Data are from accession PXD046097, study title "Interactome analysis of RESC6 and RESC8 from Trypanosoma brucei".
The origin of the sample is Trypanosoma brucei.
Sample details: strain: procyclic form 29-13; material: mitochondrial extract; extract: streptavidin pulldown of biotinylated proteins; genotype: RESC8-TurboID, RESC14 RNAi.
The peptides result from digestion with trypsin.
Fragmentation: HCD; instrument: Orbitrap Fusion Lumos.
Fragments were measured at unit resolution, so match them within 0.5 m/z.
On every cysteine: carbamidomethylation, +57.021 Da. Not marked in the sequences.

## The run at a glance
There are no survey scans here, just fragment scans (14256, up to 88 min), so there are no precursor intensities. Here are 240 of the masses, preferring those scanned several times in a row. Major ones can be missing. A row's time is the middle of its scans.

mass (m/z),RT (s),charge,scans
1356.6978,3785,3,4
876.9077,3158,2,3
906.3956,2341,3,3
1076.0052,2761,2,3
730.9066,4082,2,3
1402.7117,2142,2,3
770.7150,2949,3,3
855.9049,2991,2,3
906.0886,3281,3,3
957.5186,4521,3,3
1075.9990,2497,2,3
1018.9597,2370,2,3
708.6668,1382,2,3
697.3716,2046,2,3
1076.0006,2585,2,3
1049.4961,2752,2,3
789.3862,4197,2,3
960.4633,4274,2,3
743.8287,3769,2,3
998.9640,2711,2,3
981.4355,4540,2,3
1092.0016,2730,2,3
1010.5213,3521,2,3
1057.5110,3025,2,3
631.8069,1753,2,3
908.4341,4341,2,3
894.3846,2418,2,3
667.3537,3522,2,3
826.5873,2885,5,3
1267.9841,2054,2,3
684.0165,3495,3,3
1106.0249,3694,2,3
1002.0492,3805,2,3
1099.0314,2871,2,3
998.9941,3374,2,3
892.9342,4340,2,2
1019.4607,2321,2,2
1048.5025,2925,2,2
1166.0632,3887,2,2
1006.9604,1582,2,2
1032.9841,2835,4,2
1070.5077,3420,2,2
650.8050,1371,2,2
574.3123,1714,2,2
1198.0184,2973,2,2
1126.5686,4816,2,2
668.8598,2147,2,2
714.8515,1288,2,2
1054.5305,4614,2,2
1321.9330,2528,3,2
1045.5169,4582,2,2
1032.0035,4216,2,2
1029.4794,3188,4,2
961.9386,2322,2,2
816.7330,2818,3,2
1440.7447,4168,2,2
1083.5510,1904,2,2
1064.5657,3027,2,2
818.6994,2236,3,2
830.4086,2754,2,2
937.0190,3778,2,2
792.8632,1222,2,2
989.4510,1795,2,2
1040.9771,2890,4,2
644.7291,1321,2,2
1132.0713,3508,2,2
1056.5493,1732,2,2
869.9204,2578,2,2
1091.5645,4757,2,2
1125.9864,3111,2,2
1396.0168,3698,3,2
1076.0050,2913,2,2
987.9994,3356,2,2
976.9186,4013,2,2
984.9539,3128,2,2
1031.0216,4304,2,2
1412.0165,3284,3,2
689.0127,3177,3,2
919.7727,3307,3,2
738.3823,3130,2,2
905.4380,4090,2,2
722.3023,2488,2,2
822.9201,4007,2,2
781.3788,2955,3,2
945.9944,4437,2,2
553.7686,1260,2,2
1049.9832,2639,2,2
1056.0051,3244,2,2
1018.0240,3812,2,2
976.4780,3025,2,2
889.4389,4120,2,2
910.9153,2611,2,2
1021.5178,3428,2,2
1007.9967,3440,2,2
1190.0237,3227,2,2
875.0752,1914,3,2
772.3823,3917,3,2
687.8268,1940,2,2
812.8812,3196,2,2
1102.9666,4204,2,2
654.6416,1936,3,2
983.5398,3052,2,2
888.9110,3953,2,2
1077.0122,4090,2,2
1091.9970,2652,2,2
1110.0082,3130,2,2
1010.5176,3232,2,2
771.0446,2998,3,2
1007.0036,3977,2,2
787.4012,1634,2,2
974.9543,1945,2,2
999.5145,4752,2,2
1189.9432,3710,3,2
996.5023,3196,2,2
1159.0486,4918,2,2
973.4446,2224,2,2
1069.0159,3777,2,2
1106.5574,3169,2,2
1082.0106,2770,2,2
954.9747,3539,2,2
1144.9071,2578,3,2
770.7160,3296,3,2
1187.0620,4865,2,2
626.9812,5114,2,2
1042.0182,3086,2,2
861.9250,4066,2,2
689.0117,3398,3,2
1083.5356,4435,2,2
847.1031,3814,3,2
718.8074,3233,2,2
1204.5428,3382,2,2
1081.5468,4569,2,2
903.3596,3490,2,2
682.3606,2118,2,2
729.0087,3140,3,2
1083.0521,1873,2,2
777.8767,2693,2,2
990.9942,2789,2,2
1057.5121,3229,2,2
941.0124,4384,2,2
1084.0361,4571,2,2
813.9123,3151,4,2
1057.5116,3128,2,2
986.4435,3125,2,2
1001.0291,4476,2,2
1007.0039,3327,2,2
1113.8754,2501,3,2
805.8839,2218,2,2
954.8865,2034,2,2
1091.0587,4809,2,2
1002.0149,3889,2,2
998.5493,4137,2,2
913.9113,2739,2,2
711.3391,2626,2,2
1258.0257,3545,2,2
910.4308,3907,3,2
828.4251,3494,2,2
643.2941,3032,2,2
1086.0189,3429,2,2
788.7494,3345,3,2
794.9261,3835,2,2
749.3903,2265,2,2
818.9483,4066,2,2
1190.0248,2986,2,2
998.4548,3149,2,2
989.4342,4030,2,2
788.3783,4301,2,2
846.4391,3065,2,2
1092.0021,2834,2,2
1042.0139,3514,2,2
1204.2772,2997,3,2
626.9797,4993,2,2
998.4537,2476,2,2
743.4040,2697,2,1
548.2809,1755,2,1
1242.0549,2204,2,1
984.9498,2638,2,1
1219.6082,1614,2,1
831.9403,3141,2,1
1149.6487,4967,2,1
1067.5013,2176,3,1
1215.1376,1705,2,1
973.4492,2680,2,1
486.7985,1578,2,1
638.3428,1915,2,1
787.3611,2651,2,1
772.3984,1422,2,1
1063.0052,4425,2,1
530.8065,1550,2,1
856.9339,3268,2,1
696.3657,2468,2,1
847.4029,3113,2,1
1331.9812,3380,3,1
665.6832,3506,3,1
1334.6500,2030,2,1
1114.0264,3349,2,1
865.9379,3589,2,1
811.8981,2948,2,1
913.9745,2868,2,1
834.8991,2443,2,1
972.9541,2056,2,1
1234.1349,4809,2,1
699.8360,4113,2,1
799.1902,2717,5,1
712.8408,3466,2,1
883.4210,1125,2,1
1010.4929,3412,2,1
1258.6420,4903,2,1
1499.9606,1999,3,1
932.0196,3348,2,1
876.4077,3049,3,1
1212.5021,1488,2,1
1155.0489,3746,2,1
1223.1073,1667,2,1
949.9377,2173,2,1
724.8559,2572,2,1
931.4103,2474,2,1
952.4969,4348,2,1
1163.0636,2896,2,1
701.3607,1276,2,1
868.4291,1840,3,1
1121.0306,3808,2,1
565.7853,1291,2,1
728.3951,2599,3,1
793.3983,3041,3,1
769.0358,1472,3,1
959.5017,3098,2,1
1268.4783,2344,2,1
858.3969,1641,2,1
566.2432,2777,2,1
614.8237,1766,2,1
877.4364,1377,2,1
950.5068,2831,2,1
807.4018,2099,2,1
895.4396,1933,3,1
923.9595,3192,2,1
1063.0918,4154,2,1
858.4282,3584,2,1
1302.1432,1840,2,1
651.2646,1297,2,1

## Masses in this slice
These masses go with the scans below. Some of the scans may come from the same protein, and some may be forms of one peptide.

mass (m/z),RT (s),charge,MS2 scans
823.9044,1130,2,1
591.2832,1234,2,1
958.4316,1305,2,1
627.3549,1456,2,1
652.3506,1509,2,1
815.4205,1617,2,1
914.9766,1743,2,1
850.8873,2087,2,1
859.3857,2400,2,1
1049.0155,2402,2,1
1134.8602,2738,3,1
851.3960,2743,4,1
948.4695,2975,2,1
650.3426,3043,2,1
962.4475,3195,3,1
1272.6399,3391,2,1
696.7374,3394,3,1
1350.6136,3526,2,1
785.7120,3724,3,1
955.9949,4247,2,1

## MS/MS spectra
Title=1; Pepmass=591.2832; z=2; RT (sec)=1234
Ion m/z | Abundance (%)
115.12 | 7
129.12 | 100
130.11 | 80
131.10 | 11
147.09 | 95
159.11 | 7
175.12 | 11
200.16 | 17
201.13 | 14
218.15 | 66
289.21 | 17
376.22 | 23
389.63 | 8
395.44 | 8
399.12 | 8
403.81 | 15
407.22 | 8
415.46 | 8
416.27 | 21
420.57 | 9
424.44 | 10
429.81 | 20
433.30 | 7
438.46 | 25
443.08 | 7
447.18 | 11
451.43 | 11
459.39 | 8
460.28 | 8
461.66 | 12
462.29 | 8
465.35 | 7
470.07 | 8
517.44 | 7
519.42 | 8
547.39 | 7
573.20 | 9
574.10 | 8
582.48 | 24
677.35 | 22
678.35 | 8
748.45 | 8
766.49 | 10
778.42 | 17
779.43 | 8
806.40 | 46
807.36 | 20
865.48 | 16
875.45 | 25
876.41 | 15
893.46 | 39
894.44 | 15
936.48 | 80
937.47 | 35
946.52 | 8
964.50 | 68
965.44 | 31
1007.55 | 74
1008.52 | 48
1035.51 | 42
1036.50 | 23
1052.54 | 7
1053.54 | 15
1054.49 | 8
Rank 1: GSDRFNESAAK, probability 99%
Peak annotations:
mz,ion
147.09,y1
218.15,y2
289.21,y3
376.22,y4
766.49,y7
519.42,y9^2
416.27,b4
677.35,b6
806.40,b7
403.81,b7^2
893.46,b8
964.50,b9
1035.51,b10
129.12,y1-H2O
200.16,y2-H2O
748.45,y7-H2O
399.12,b4-NH3
875.45,b8-H2O
946.52,b9-H2O
778.42,a7
582.48,precursor-H2O^2
678.35,b6 iso1
807.36,b7 iso1
894.44,b8 iso1
965.44,b9 iso1
1036.50,b10 iso1

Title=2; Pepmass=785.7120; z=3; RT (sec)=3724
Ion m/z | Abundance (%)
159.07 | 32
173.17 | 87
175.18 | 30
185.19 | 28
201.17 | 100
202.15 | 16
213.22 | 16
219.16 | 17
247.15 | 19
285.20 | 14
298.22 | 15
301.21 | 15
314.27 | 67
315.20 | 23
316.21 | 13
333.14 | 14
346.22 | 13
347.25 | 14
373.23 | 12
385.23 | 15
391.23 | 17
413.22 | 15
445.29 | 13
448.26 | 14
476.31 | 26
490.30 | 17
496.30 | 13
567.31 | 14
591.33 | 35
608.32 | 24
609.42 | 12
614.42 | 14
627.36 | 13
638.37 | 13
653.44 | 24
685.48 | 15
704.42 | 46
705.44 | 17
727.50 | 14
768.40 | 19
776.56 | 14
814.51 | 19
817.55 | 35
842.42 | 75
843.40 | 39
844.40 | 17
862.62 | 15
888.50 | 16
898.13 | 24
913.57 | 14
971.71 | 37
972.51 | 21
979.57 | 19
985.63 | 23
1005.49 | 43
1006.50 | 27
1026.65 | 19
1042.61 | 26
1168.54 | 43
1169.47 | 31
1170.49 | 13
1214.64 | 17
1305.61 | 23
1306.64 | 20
Rank 1: SLLVFAGDVFHYYPHGTCDR with an M+1 precursor, probability 99%
Peak annotations:
mz,ion
175.18,y1
608.32,y5
373.23,y6^2
842.42,y7
1005.49,y8
1168.54,y9
1305.61,y10
653.44,y10^2
776.56,y12^2
862.62,y14^2
898.13,y15^2
971.71,y16^2
201.17,b2
314.27,b3
173.17,a2
609.42,y5 iso1
843.40,y7 iso1
1006.50,y8 iso1
1169.47,y9 iso1
1306.64,y10 iso1

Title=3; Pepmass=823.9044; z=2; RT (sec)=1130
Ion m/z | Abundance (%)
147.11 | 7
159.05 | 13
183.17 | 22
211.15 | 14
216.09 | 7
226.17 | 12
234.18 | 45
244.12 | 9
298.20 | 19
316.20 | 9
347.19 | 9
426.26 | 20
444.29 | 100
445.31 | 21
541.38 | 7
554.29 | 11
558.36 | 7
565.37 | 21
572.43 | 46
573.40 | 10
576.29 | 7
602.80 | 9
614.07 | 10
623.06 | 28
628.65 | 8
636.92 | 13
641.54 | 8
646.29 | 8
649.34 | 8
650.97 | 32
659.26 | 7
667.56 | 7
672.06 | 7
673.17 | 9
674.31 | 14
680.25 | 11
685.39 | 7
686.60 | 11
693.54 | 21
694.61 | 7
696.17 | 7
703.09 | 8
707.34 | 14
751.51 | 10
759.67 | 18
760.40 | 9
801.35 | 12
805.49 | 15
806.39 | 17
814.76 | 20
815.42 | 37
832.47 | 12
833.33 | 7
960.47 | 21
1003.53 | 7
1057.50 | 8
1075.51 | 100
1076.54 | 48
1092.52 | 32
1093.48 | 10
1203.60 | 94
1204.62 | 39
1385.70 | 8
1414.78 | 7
Rank 1: SAEDDRSAQDKPLSK, probability 99%
Peak annotations:
mz,ion
147.11,y1
234.18,y2
347.19,y3
444.29,y4
572.43,y5
565.37,y10^2
623.06,y11^2
159.05,b2
674.31,b6
832.47,b8
960.47,b9
1075.51,b10
1203.60,b11
650.97,b12^2
707.34,b13^2
216.09,y2-H2O
426.26,y4-H2O
614.07,y11-H2O^2
1057.50,b10-H2O
646.29,a6
1385.70,a13
814.76,precursor-H2O^2
445.31,y4 iso1
573.40,y5 iso1
833.33,b8 iso1
1076.54,b10 iso1
1204.62,b11 iso1

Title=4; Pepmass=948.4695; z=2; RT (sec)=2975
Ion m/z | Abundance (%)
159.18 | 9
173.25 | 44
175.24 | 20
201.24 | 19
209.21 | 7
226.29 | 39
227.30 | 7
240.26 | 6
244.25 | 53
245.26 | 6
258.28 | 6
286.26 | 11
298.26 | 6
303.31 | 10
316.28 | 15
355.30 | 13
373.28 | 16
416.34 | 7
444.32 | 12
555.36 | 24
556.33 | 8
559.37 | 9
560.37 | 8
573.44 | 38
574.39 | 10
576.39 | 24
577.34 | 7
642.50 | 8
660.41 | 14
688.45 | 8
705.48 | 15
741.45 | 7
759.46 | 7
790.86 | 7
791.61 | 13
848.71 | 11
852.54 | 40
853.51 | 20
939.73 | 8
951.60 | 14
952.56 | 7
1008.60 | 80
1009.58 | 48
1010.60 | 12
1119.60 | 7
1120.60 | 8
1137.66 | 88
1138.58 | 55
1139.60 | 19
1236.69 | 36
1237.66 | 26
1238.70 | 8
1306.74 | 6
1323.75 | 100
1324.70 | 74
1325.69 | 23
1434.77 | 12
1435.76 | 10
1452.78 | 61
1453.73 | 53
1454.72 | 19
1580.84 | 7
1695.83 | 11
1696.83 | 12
Rank 1: TVDKESVEGVFECIQR, probability 99%
Peak annotations:
mz,ion
175.24,y1
303.31,y2
576.39,y4
705.48,y5
852.54,y6
951.60,y7
1008.60,y8
1137.66,y9
1236.69,y10
1323.75,y11
1452.78,y12
1580.84,y13
790.86,y13^2
1695.83,y14
848.71,y14^2
201.24,b2
316.28,b3
444.32,b4
573.44,b5
660.41,b6
759.46,b7
286.26,y2-NH3
559.37,y4-NH3
688.45,y5-NH3
1119.60,y9-H2O
1120.60,y9-NH3
1306.74,y11-NH3
1434.77,y12-H2O
298.26,b3-H2O
555.36,b5-H2O
642.50,b6-H2O
741.45,b7-H2O
173.25,a2
939.73,precursor-H2O^2
574.39,b5 iso1
577.34,y4 iso1
853.51,y6 iso1
952.56,y7 iso1
1009.58,y8 iso1
1138.58,y9 iso1
1237.66,y10 iso1
1324.70,y11 iso1
1453.73,y12 iso1
1696.83,y14 iso1

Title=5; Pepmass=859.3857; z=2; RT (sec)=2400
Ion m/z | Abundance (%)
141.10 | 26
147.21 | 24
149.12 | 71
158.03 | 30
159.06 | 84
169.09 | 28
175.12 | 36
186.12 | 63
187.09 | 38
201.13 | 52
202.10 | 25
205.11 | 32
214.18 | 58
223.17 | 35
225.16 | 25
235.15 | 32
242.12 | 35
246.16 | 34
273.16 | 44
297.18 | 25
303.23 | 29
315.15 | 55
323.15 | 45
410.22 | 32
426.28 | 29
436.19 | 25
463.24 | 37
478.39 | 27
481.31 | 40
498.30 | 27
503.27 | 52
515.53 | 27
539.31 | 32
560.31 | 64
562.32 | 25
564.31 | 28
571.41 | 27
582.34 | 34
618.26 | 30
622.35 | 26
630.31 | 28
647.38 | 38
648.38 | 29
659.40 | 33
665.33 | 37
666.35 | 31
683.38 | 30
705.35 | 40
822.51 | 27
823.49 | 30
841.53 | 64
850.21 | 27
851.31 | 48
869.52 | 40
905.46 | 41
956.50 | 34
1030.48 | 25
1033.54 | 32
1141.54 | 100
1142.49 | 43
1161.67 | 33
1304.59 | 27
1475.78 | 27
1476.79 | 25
Rank 1: not identified

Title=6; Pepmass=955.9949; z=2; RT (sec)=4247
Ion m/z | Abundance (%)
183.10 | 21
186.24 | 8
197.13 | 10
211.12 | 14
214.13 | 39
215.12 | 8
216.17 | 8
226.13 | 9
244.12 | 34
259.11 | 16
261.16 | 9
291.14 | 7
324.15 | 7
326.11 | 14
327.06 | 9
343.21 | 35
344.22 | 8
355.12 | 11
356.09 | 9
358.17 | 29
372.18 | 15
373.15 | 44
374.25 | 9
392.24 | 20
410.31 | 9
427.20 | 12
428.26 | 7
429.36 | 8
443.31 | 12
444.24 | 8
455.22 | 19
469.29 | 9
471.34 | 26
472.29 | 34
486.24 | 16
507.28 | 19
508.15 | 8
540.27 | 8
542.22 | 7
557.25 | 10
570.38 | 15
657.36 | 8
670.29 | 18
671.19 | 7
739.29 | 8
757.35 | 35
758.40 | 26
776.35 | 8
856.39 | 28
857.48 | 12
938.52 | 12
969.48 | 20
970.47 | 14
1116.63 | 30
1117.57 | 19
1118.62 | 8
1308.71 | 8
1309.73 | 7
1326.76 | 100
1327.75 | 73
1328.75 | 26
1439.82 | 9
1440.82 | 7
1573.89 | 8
Rank 1: VNEELPIFLVSYDTGSK, probability 99%
Peak annotations:
mz,ion
291.14,y3
392.24,y4
507.28,y5
670.29,y6
757.35,y7
856.39,y8
969.48,y9
1116.63,y10
1326.76,y12
1439.82,y13
214.13,b2
343.21,b3
472.29,b4
739.29,y7-H2O
1308.71,y12-H2O
197.13,b2-NH3
326.11,b3-NH3
455.22,b4-NH3
186.24,a2
557.25,a5
508.15,y5 iso1
671.19,y6 iso1
857.48,y8 iso1
970.47,y9 iso1
1117.57,y10 iso1
1327.75,y12 iso1
1440.82,y13 iso1

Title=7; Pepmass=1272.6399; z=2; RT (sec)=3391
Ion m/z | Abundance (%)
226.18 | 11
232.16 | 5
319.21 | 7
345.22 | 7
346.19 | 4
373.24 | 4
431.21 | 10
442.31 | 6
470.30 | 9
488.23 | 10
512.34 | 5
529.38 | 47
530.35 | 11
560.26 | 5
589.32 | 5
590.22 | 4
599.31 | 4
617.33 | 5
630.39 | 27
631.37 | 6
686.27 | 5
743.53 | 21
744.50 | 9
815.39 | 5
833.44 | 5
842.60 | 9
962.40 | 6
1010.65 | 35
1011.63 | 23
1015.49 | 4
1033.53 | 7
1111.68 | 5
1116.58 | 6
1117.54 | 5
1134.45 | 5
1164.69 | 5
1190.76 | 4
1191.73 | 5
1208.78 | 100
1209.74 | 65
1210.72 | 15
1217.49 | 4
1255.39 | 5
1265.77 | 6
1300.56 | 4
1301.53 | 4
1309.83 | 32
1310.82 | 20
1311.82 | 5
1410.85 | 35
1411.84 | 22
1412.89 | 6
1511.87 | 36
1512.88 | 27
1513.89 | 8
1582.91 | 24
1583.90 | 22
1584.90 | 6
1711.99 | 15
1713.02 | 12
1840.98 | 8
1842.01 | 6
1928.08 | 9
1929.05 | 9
Rank 1: GPAFDESEEATTTPTPAVLTPLSGR, probability 99%
Peak annotations:
mz,ion
232.16,y2
319.21,y3
529.38,y5
630.39,y6
743.53,y7
842.60,y8
1010.65,y10
1111.68,y11
1208.78,y12
1309.83,y13
1410.85,y14
1511.87,y15
1582.91,y16
1711.99,y17
1840.98,y18
1928.08,y19
226.18,b3
373.24,b4
488.23,b5
617.33,b6
833.44,b8
962.40,b9
1033.53,b10
1134.45,b11
512.34,y5-NH3
1190.76,y12-H2O
1191.73,y12-NH3
470.30,b5-H2O
599.31,b6-H2O
686.27,b7-H2O
815.39,b8-H2O
1015.49,b10-H2O
1116.58,b11-H2O
1217.49,b12-H2O
345.22,a4
589.32,a6
530.35,y5 iso1
631.37,y6 iso1
744.50,y7 iso1
1011.63,y10 iso1
1117.54,b11-H2O iso1
1209.74,y12 iso1
1310.82,y13 iso1
1411.84,y14 iso1
1512.88,y15 iso1
1583.90,y16 iso1
1713.02,y17 iso1
1842.01,y18 iso1
1929.05,y19 iso1

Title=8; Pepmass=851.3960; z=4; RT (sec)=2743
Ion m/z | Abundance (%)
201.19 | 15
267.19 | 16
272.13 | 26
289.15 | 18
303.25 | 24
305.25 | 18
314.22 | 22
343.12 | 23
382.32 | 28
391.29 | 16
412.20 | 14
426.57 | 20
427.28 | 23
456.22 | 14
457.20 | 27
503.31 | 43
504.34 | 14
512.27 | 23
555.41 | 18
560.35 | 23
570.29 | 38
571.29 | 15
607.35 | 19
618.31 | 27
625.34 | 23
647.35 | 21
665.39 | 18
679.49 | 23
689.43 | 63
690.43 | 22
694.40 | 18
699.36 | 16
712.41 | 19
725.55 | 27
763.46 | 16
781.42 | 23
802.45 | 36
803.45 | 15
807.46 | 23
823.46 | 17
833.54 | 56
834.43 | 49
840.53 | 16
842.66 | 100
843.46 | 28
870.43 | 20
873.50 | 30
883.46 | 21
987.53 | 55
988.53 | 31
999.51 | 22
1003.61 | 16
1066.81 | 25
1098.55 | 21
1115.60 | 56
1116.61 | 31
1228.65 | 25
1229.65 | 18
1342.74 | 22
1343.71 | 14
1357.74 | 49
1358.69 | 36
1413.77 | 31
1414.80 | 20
Rank 1: HESASLSSAEQGSPSELSCTPEQYDGLHLASK, probability 90%
Peak annotations:
mz,ion
305.25,y3
555.41,y5
725.55,y7
840.53,y8
1003.61,y9
1357.74,y12
1066.81,y19^2
802.45,y22^3
267.19,b2
512.27,b5
625.34,b6
712.41,b7
870.43,b9
999.51,b10
823.46,y8-NH3
694.40,b7-H2O
781.42,b8-H2O
607.35,b6-H2O or y16^3
1358.69,y12 iso1

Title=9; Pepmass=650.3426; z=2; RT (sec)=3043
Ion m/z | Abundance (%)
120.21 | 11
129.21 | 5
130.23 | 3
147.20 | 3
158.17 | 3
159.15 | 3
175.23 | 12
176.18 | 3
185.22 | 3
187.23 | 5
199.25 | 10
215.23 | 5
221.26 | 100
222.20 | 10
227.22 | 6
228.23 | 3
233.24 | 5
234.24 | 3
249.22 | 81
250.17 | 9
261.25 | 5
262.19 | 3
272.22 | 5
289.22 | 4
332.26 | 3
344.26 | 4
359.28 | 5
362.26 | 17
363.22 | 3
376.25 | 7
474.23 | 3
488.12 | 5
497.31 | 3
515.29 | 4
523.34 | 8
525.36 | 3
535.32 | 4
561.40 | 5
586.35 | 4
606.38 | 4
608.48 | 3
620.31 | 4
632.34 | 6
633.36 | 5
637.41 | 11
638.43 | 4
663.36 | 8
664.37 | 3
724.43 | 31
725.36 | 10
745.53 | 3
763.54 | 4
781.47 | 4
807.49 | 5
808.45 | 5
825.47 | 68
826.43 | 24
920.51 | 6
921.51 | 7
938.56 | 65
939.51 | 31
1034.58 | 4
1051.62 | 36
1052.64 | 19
Rank 1: TFILTSNFSNR, probability 99%
Peak annotations:
mz,ion
175.23,y1
289.22,y2
376.25,y3
523.34,y4
637.41,y5
724.43,y6
825.47,y7
938.56,y8
1051.62,y9
249.22,b2
362.26,b3
663.36,b6
158.17,y1-NH3
272.22,y2-NH3
359.28,y3-NH3
620.31,y5-NH3
807.49,y7-H2O
920.51,y8-H2O
921.51,y8-NH3
1034.58,y9-NH3
344.26,b3-H2O
221.26,a2
120.21,imm F
363.22,b3 iso1
638.43,y5 iso1
664.37,b6 iso1
725.36,y6 iso1
826.43,y7 iso1
939.51,y8 iso1
1052.64,y9 iso1

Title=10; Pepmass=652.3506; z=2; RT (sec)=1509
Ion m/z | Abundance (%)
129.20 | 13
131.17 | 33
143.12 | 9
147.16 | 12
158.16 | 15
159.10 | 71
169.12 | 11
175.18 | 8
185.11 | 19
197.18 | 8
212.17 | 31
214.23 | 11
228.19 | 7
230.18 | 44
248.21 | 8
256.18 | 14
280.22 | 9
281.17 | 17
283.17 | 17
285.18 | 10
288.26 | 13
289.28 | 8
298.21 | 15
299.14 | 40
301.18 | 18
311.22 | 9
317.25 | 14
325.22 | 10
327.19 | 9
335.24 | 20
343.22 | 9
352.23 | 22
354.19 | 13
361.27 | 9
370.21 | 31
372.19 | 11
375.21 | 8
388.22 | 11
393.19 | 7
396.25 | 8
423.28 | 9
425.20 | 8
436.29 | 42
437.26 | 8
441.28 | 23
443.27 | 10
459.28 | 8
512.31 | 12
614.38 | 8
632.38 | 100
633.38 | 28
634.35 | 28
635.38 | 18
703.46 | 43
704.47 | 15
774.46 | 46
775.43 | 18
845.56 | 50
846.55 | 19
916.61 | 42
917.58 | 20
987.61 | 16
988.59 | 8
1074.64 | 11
Rank 1: SAASAAAAAPVTSTK, probability 99%
Peak annotations:
mz,ion
147.16,y1
248.21,y2
335.24,y3
436.29,y4
632.38,y6
703.46,y7
352.23,y7^2
774.46,y8
845.56,y9
423.28,y9^2
916.61,y10
987.61,y11
1074.64,y12
159.10,b2
230.18,b3
388.22,b5
459.28,b6
129.20,y1-H2O
614.38,y6-H2O
212.17,b3-H2O
299.14,b4-H2O
370.21,b5-H2O
441.28,b6-H2O
512.31,b7-H2O
131.17,a2
317.25,b4 or y3-H2O
437.26,y4 iso1
633.38,y6 iso1
704.47,y7 iso1
775.43,y8 iso1
846.55,y9 iso1
917.58,y10 iso1
988.59,y11 iso1

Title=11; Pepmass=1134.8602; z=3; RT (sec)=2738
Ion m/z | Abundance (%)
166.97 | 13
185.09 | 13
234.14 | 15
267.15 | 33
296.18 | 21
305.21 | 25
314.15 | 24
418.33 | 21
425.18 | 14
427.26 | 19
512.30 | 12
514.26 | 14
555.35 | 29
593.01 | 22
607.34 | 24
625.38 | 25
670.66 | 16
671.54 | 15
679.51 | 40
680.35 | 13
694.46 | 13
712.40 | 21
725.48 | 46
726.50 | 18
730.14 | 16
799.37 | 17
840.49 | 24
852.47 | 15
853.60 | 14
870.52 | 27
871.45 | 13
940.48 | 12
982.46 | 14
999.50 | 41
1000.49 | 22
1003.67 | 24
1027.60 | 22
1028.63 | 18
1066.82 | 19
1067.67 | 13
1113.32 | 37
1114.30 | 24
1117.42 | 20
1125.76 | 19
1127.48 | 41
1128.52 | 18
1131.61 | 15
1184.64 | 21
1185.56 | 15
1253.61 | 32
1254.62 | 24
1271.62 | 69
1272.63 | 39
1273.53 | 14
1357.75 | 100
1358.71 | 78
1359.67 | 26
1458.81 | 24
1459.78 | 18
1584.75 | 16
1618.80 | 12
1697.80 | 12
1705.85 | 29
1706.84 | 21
Same neutral mass as scan 8, in a different charge state and at about the same time. Recurring here: that scan's b10, y3, y5, y7, y8, y9, y12 and y19^2.
Rank 1: HESASLSSAEQGSPSELSCTPEQYDGLHLASK, probability 99%
Peak annotations:
mz,ion
234.14,y2
305.21,y3
418.33,y4
555.35,y5
725.48,y7
840.49,y8
1003.67,y9
1131.61,y10
1357.75,y12
1458.81,y13
730.14,y13^2
1618.80,y14
1705.85,y15
1066.82,y19^2
267.15,b2
425.18,b4
512.30,b5
625.38,b6
712.40,b7
799.37,b8
870.52,b9
999.50,b10
1127.48,b11
1184.64,b12
593.01,b12^2
1271.62,b13
1584.75,b16
1697.80,b17
694.46,b7-H2O
852.47,b9-H2O
1253.61,b13-H2O
607.34,b6-H2O or y16^3
726.50,y7 iso1
871.45,b9 iso1
1000.49,b10 iso1
1128.52,b11 iso1
1185.56,b12 iso1
1272.63,b13 iso1
1358.71,y12 iso1
1459.78,y13 iso1
1706.84,y15 iso1

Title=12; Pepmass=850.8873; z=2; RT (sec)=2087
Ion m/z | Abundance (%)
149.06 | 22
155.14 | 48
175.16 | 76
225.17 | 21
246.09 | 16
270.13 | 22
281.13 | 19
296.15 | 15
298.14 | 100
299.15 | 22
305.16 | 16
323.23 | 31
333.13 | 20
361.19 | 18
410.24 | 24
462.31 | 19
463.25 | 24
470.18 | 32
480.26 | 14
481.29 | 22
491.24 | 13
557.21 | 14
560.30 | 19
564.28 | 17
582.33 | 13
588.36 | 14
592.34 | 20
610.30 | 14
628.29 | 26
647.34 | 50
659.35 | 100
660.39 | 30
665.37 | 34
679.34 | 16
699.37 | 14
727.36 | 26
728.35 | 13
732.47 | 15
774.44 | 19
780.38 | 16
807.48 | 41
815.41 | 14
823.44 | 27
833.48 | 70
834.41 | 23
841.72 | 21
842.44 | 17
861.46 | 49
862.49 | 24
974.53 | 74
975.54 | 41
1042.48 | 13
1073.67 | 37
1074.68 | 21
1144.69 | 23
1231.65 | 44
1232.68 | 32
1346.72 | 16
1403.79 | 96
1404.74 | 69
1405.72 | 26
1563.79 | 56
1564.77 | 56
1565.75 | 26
Rank 1: HCGDSAVLSDAGAVADR, probability 99%
Peak annotations:
mz,ion
175.16,y1
361.19,y3
588.36,y6
659.35,y7
774.44,y8
861.46,y9
974.53,y10
1073.67,y11
1144.69,y12
1231.65,y13
1346.72,y14
1403.79,y15
1563.79,y16
298.14,b2
470.18,b4
557.21,b5
628.29,b6
727.36,b7
1042.48,b10
281.13,b2-NH3
610.30,b6-H2O
270.13,a2
699.37,a7
660.39,y7 iso1
728.35,b7 iso1
862.49,y9 iso1
975.54,y10 iso1
1074.68,y11 iso1
1232.68,y13 iso1
1404.74,y15 iso1
1564.77,y16 iso1

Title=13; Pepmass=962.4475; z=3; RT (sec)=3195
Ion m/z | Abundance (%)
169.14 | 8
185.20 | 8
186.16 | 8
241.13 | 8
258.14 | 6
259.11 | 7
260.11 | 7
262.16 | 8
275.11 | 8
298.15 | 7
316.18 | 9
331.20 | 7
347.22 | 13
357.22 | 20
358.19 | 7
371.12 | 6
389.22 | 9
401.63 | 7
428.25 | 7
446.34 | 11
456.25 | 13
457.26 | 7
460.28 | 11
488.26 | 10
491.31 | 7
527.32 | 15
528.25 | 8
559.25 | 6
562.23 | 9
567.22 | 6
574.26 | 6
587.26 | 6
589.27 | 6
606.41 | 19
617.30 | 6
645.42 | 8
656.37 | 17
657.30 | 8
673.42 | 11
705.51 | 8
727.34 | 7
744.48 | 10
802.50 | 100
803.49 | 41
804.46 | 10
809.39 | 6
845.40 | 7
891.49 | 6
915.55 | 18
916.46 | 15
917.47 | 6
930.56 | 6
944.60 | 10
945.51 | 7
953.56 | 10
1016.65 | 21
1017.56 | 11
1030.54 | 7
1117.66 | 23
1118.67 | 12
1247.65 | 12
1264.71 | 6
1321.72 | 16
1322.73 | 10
Rank 1: GKNCNVAGDNFEEEGFTTLPVCVAEK, probability 99%
Peak annotations:
mz,ion
347.22,y3
446.34,y4
606.41,y5
705.51,y6
802.50,y7
915.55,y8
1016.65,y9
1117.66,y10
1264.71,y11
1321.72,y12
186.16,b2
460.28,b4
574.26,b5
673.42,b6
744.48,b7
1030.54,b10
258.14,y2-H2O
259.11,y2-NH3
428.25,y4-H2O
1247.65,y11-NH3
169.14,b2-NH3
656.37,b6-NH3
727.34,b7-NH3
645.42,a6
657.30,b6-NH3 iso1
803.49,y7 iso1
1017.56,y9 iso1
1118.67,y10 iso1
1322.73,y12 iso1

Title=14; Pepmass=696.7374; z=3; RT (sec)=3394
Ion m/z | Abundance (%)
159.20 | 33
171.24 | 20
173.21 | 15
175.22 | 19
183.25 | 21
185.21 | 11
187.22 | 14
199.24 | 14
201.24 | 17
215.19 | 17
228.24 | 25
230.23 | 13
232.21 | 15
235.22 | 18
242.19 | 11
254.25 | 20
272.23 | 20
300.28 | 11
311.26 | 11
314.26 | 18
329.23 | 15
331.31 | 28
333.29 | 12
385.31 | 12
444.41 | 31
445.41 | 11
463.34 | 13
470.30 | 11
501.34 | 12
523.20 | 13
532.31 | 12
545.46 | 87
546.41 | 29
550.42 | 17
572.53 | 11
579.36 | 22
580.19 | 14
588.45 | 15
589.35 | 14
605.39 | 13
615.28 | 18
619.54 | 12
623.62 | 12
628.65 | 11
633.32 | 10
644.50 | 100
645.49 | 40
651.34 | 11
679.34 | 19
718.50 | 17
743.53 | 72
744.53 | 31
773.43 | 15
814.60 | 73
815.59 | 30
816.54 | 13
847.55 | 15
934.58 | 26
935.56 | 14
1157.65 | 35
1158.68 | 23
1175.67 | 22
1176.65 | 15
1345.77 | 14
Rank 1: LSALPHVESPGSVAVVTLVGR, probability 99%
Peak annotations:
mz,ion
175.22,y1
232.21,y2
331.31,y3
444.41,y4
545.46,y5
644.50,y6
743.53,y7
814.60,y8
201.24,b2
272.23,b3
385.31,b4
619.54,b6
718.50,b7
847.55,b8
934.58,b9
1175.67,b12
588.45,b12^2
1345.77,b14
215.19,y2-NH3
314.26,y3-NH3
183.25,b2-H2O
254.25,b3-H2O
1157.65,b12-H2O
579.36,b12-H2O^2
173.21,a2
445.41,y4 iso1
546.41,y5 iso1
645.49,y6 iso1
744.53,y7 iso1
815.59,y8 iso1
935.56,b9 iso1
1158.68,b12-H2O iso1
1176.65,b12 iso1

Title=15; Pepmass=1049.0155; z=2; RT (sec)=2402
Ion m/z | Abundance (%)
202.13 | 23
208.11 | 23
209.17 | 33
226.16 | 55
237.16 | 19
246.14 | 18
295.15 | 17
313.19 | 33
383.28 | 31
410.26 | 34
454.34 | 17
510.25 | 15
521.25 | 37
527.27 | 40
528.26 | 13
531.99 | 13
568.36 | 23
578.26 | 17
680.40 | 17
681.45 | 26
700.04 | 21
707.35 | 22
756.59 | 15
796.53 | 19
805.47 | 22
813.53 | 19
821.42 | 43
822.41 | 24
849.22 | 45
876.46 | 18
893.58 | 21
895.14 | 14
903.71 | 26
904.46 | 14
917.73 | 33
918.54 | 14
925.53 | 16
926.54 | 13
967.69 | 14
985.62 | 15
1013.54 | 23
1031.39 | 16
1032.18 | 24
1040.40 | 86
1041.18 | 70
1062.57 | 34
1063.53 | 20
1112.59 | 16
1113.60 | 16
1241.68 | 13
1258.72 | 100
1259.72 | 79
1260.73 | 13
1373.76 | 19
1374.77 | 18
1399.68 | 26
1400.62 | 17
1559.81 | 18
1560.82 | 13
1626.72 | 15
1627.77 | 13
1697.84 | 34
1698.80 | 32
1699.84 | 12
Rank 1: QPSPQWDPVHEDINAHVK, probability 99%
Peak annotations:
mz,ion
246.14,y2
383.28,y3
454.34,y4
568.36,y5
681.45,y6
796.53,y7
925.53,y8
1062.57,y9
531.99,y9^2
1258.72,y11
1373.76,y12
1559.81,y13
226.16,b2
313.19,b3
410.26,b4
1241.68,y11-NH3
208.11,b2-H2O
209.17,b2-NH3
295.15,b3-H2O
521.25,b5-NH3
707.35,b6-NH3
821.42,b7-H2O
1399.68,b12-NH3
1626.72,b14-NH3
1697.84,b15-NH3
510.25,a5
1040.40,precursor-H2O^2
1063.53,y9 iso1
1259.72,y11 iso1
1374.77,y12 iso1
1400.62,b12-NH3 iso1
1560.82,y13 iso1
1627.77,b14-NH3 iso1
1698.80,b15-NH3 iso1

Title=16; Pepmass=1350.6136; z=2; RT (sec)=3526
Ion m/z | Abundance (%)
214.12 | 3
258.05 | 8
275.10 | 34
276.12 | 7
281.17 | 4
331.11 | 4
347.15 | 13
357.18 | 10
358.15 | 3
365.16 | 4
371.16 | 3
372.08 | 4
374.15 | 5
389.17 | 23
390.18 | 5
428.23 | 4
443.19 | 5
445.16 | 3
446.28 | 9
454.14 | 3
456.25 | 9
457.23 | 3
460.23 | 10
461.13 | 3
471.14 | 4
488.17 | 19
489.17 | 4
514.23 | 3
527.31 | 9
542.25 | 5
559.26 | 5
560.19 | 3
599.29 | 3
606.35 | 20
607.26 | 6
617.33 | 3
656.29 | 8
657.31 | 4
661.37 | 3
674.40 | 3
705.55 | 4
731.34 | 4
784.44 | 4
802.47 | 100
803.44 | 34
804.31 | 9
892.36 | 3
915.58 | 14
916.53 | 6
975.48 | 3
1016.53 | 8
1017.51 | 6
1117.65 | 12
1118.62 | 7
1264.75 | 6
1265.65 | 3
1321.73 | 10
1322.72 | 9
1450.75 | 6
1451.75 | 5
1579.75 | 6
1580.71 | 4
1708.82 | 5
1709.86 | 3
Relative to scan 13, the neutral mass is about 185.11 Da lighter. Shared peaks include that scan's y5, y6, y7, y8, y9, y10, y11 and y12. Shifted by that mass: that scan's b4 to 275.10 (b2 here), b5 to 389.17 (b3 here), b6 to 488.17 (b4 here), b7 to 559.26 (b5 here).
Rank 1: NCNVAGDNFEEEGFTTLPVCVAEK, probability 99%
Peak annotations:
mz,ion
347.15,y3
446.28,y4
606.35,y5
705.55,y6
802.47,y7
915.58,y8
1016.53,y9
1117.65,y10
1264.75,y11
1321.73,y12
661.37,y12^2
1450.75,y13
1579.75,y14
1708.82,y15
275.10,b2
389.17,b3
488.17,b4
559.26,b5
731.34,b7
428.23,y4-H2O
784.44,y7-H2O
258.05,b2-NH3
371.16,b3-H2O
372.08,b3-NH3
471.14,b4-NH3
542.25,b5-NH3
599.29,b6-NH3
975.48,b9-NH3
460.23,a4
390.18,b3 iso1
489.17,b4 iso1
607.26,y5 iso1
803.44,y7 iso1
916.53,y8 iso1
1017.51,y9 iso1
1118.62,y10 iso1
1265.65,y11 iso1
1322.72,y12 iso1
1451.75,y13 iso1
1580.71,y14 iso1
1709.86,y15 iso1

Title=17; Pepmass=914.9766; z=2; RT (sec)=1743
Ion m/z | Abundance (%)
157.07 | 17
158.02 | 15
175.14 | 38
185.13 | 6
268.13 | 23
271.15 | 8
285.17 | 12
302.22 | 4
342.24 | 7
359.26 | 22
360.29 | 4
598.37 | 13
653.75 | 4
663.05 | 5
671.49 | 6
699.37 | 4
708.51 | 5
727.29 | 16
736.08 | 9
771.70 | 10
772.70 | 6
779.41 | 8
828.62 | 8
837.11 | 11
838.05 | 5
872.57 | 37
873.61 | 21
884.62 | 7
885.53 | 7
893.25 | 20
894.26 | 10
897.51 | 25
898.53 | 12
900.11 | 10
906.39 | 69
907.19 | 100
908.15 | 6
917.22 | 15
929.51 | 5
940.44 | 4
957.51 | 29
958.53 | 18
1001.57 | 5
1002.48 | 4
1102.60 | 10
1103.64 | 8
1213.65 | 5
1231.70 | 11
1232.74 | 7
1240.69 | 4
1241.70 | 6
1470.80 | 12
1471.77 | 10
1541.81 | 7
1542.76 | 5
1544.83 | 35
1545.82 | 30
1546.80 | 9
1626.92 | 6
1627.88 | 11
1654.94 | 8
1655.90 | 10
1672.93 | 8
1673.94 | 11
Rank 1: RKPSEETEPSVTEAIR, probability 99%
Peak annotations:
mz,ion
175.14,y1
359.26,y3
872.57,y8
1001.57,y9
1102.60,y10
1231.70,y11
1544.83,y14
1672.93,y15
837.11,y15^2
285.17,b2
598.37,b5
727.29,b6
957.51,b8
1240.69,b11
1470.80,b13
736.08,b13^2
1541.81,b14
771.70,b14^2
157.07,y1-H2O
271.15,y2-NH3
342.24,y3-NH3
1213.65,y11-H2O
1655.90,y15-NH3
268.13,b2-NH3
940.44,b8-NH3
699.37,a6
929.51,a8
1626.92,a15
906.39,precursor-H2O^2
360.29,y3 iso1
873.61,y8 iso1
958.53,b8 iso1
1103.64,y10 iso1
1232.74,y11 iso1
1471.77,b13 iso1
1542.76,b14 iso1
1545.82,y14 iso1

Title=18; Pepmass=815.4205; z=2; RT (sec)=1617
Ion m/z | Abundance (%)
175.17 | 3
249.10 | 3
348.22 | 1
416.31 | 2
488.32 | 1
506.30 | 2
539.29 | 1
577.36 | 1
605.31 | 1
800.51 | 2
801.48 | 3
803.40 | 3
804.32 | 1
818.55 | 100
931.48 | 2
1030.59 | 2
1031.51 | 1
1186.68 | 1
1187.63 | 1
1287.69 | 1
Rank 1: TTGIPVQDLQECIR, probability 35%; else LRRICGAAEGNQER, probability 15%
Peak annotations for the first candidate:
mz,ion
577.36,y4
818.55,y6
800.51,y6-H2O
801.48,y6-NH3

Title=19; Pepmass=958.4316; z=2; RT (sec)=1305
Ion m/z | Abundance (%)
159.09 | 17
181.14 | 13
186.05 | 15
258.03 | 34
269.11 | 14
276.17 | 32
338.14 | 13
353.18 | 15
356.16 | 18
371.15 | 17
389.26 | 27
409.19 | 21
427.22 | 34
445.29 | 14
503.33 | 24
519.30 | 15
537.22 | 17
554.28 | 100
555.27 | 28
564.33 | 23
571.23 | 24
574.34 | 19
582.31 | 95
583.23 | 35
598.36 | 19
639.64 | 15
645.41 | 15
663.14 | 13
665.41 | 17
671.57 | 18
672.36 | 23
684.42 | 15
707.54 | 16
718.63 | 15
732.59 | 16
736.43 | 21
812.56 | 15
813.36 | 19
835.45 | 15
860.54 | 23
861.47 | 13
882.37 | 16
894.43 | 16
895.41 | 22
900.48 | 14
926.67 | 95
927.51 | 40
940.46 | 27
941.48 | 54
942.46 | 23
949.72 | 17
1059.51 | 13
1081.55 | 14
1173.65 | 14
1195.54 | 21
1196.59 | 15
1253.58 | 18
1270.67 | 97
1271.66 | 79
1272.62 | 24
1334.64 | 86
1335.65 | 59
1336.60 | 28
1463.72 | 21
Rank 1: SAAGSAHPGTDENM[Oxidation]ANIEK, probability 99%
Peak annotations:
mz,ion
276.17,y2
389.26,y3
503.33,y4
574.34,y5
835.45,y7
1334.64,y12
159.09,b2
445.29,b6
582.31,b7
1081.55,b12
1195.54,b13
598.36,b13^2
707.54,b15^2
269.11,b4-H2O
356.16,b5-H2O
427.22,b6-H2O
564.33,b7-H2O
554.28,a7
736.43,b9 or y13^2
949.72,precursor-H2O^2
583.23,b7 iso1
1196.59,b13 iso1
1335.65,y12 iso1

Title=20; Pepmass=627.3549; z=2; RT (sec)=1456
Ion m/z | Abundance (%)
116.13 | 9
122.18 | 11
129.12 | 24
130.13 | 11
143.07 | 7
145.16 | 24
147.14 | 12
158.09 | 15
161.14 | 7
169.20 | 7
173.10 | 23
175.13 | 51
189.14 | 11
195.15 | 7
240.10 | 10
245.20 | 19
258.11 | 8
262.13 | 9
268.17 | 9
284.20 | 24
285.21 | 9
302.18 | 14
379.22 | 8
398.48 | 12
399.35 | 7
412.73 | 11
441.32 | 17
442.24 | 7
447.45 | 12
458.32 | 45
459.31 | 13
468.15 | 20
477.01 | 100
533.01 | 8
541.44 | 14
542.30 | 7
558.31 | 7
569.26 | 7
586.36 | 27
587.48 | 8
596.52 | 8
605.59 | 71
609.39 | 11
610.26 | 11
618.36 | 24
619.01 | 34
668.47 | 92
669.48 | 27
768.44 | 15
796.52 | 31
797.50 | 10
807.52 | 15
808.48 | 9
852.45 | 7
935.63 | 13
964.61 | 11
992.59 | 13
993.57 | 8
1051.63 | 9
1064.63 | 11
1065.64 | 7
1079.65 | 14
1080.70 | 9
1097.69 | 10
Rank 1: TAEQRPIPVSR, probability 99%
Peak annotations:
mz,ion
175.13,y1
262.13,y2
458.32,y4
668.47,y6
412.73,y7^2
477.01,y8^2
541.44,y9^2
173.10,b2
302.18,b3
586.36,b5
796.52,b7
447.45,b8^2
992.59,b9
1079.65,b10
158.09,y1-NH3
245.20,y2-NH3
441.32,y4-NH3
807.52,y7-NH3
935.63,y8-NH3
1064.63,y9-NH3
284.20,b3-H2O
569.26,b5-NH3
145.16,a2
558.31,a5
768.44,a7
964.61,a9
1051.63,a10
618.36,precursor-H2O^2
459.31,y4 iso1
587.48,b5 iso1
669.48,y6 iso1
797.50,b7 iso1
808.48,y7-NH3 iso1
993.57,b9 iso1
1065.64,y9-NH3 iso1
1080.70,b10 iso1

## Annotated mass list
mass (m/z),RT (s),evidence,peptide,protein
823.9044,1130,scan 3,SAEDDRSAQDKPLSK,Tb07.28B13.500
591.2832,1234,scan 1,GSDRFNESAAK,Tb07.28B13.500
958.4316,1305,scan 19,SAAGSAHPGTDENM[Oxidation]ANIEK,Fe2OG dioxygenase domain-containing protein (Q383I2)
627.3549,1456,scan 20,TAEQRPIPVSR,Uncharacterized protein (Q389K6)
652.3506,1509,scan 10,SAASAAAAAPVTSTK,Uncharacterized protein (Q389Z3)
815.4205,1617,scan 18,TTGIPVQDLQECIR (only a guess),"Mitochondrial DNA polymerase I protein B, putative (Q385U8), if the peptide is right"
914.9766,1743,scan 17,RKPSEETEPSVTEAIR,Uncharacterized protein (Q389K6)
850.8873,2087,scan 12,HCGDSAVLSDAGAVADR,Uncharacterized protein (Q389K6)
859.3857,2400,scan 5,unknown,-
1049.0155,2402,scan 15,QPSPQWDPVHEDINAHVK,Tb08.26A17.130
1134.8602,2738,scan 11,HESASLSSAEQGSPSELSCTPEQYDGLHLASK,Uncharacterized protein (Q389K6)
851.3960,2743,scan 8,HESASLSSAEQGSPSELSCTPEQYDGLHLASK,Uncharacterized protein (Q389K6)
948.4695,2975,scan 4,TVDKESVEGVFECIQR,Uncharacterized protein (Q389K6)
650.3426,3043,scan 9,TFILTSNFSNR,Uncharacterized protein (Q389K6)
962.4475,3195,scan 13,GKNCNVAGDNFEEEGFTTLPVCVAEK,Uncharacterized protein (Q389K6)
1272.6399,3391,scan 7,GPAFDESEEATTTPTPAVLTPLSGR,Uncharacterized protein (Q389K6)
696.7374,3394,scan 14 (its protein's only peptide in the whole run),LSALPHVESPGSVAVVTLVGR,Tb06.4M18.550 (rests on one peptide)
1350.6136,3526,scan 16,NCNVAGDNFEEEGFTTLPVCVAEK,Uncharacterized protein (Q389K6)
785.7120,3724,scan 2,SLLVFAGDVFHYYPHGTCDR with an M+1 precursor,Fe2OG dioxygenase domain-containing protein (Q383I2)
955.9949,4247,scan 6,VNEELPIFLVSYDTGSK,"Mitochondrial DNA polymerase I protein B, putative (Q385U8)"

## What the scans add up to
- Scans 1 and 3: 2 peptides of C2 domain-containing protein (Tb07.28B13.500, Q57WH0). These scans cover residues 729-754 of its 1241 residues.
- Scans 2 and 19: 2 peptides of Fe2OG dioxygenase domain-containing protein (Tb11.01.2740, Q383I2). These scans cover residues 440-459 and 561-579 of its 650 residues.
- Scans 4, 7, 8, 9, 11, 12, 13, 16, 17 and 20: 9 peptides of Uncharacterized protein (Tb10.26.0630, Q389K6). These scans cover residues 142-152, 223-239, 476-486, 491-506, 524-539, 746-771, 984-1015 and 1320-1344 of its 1386 residues.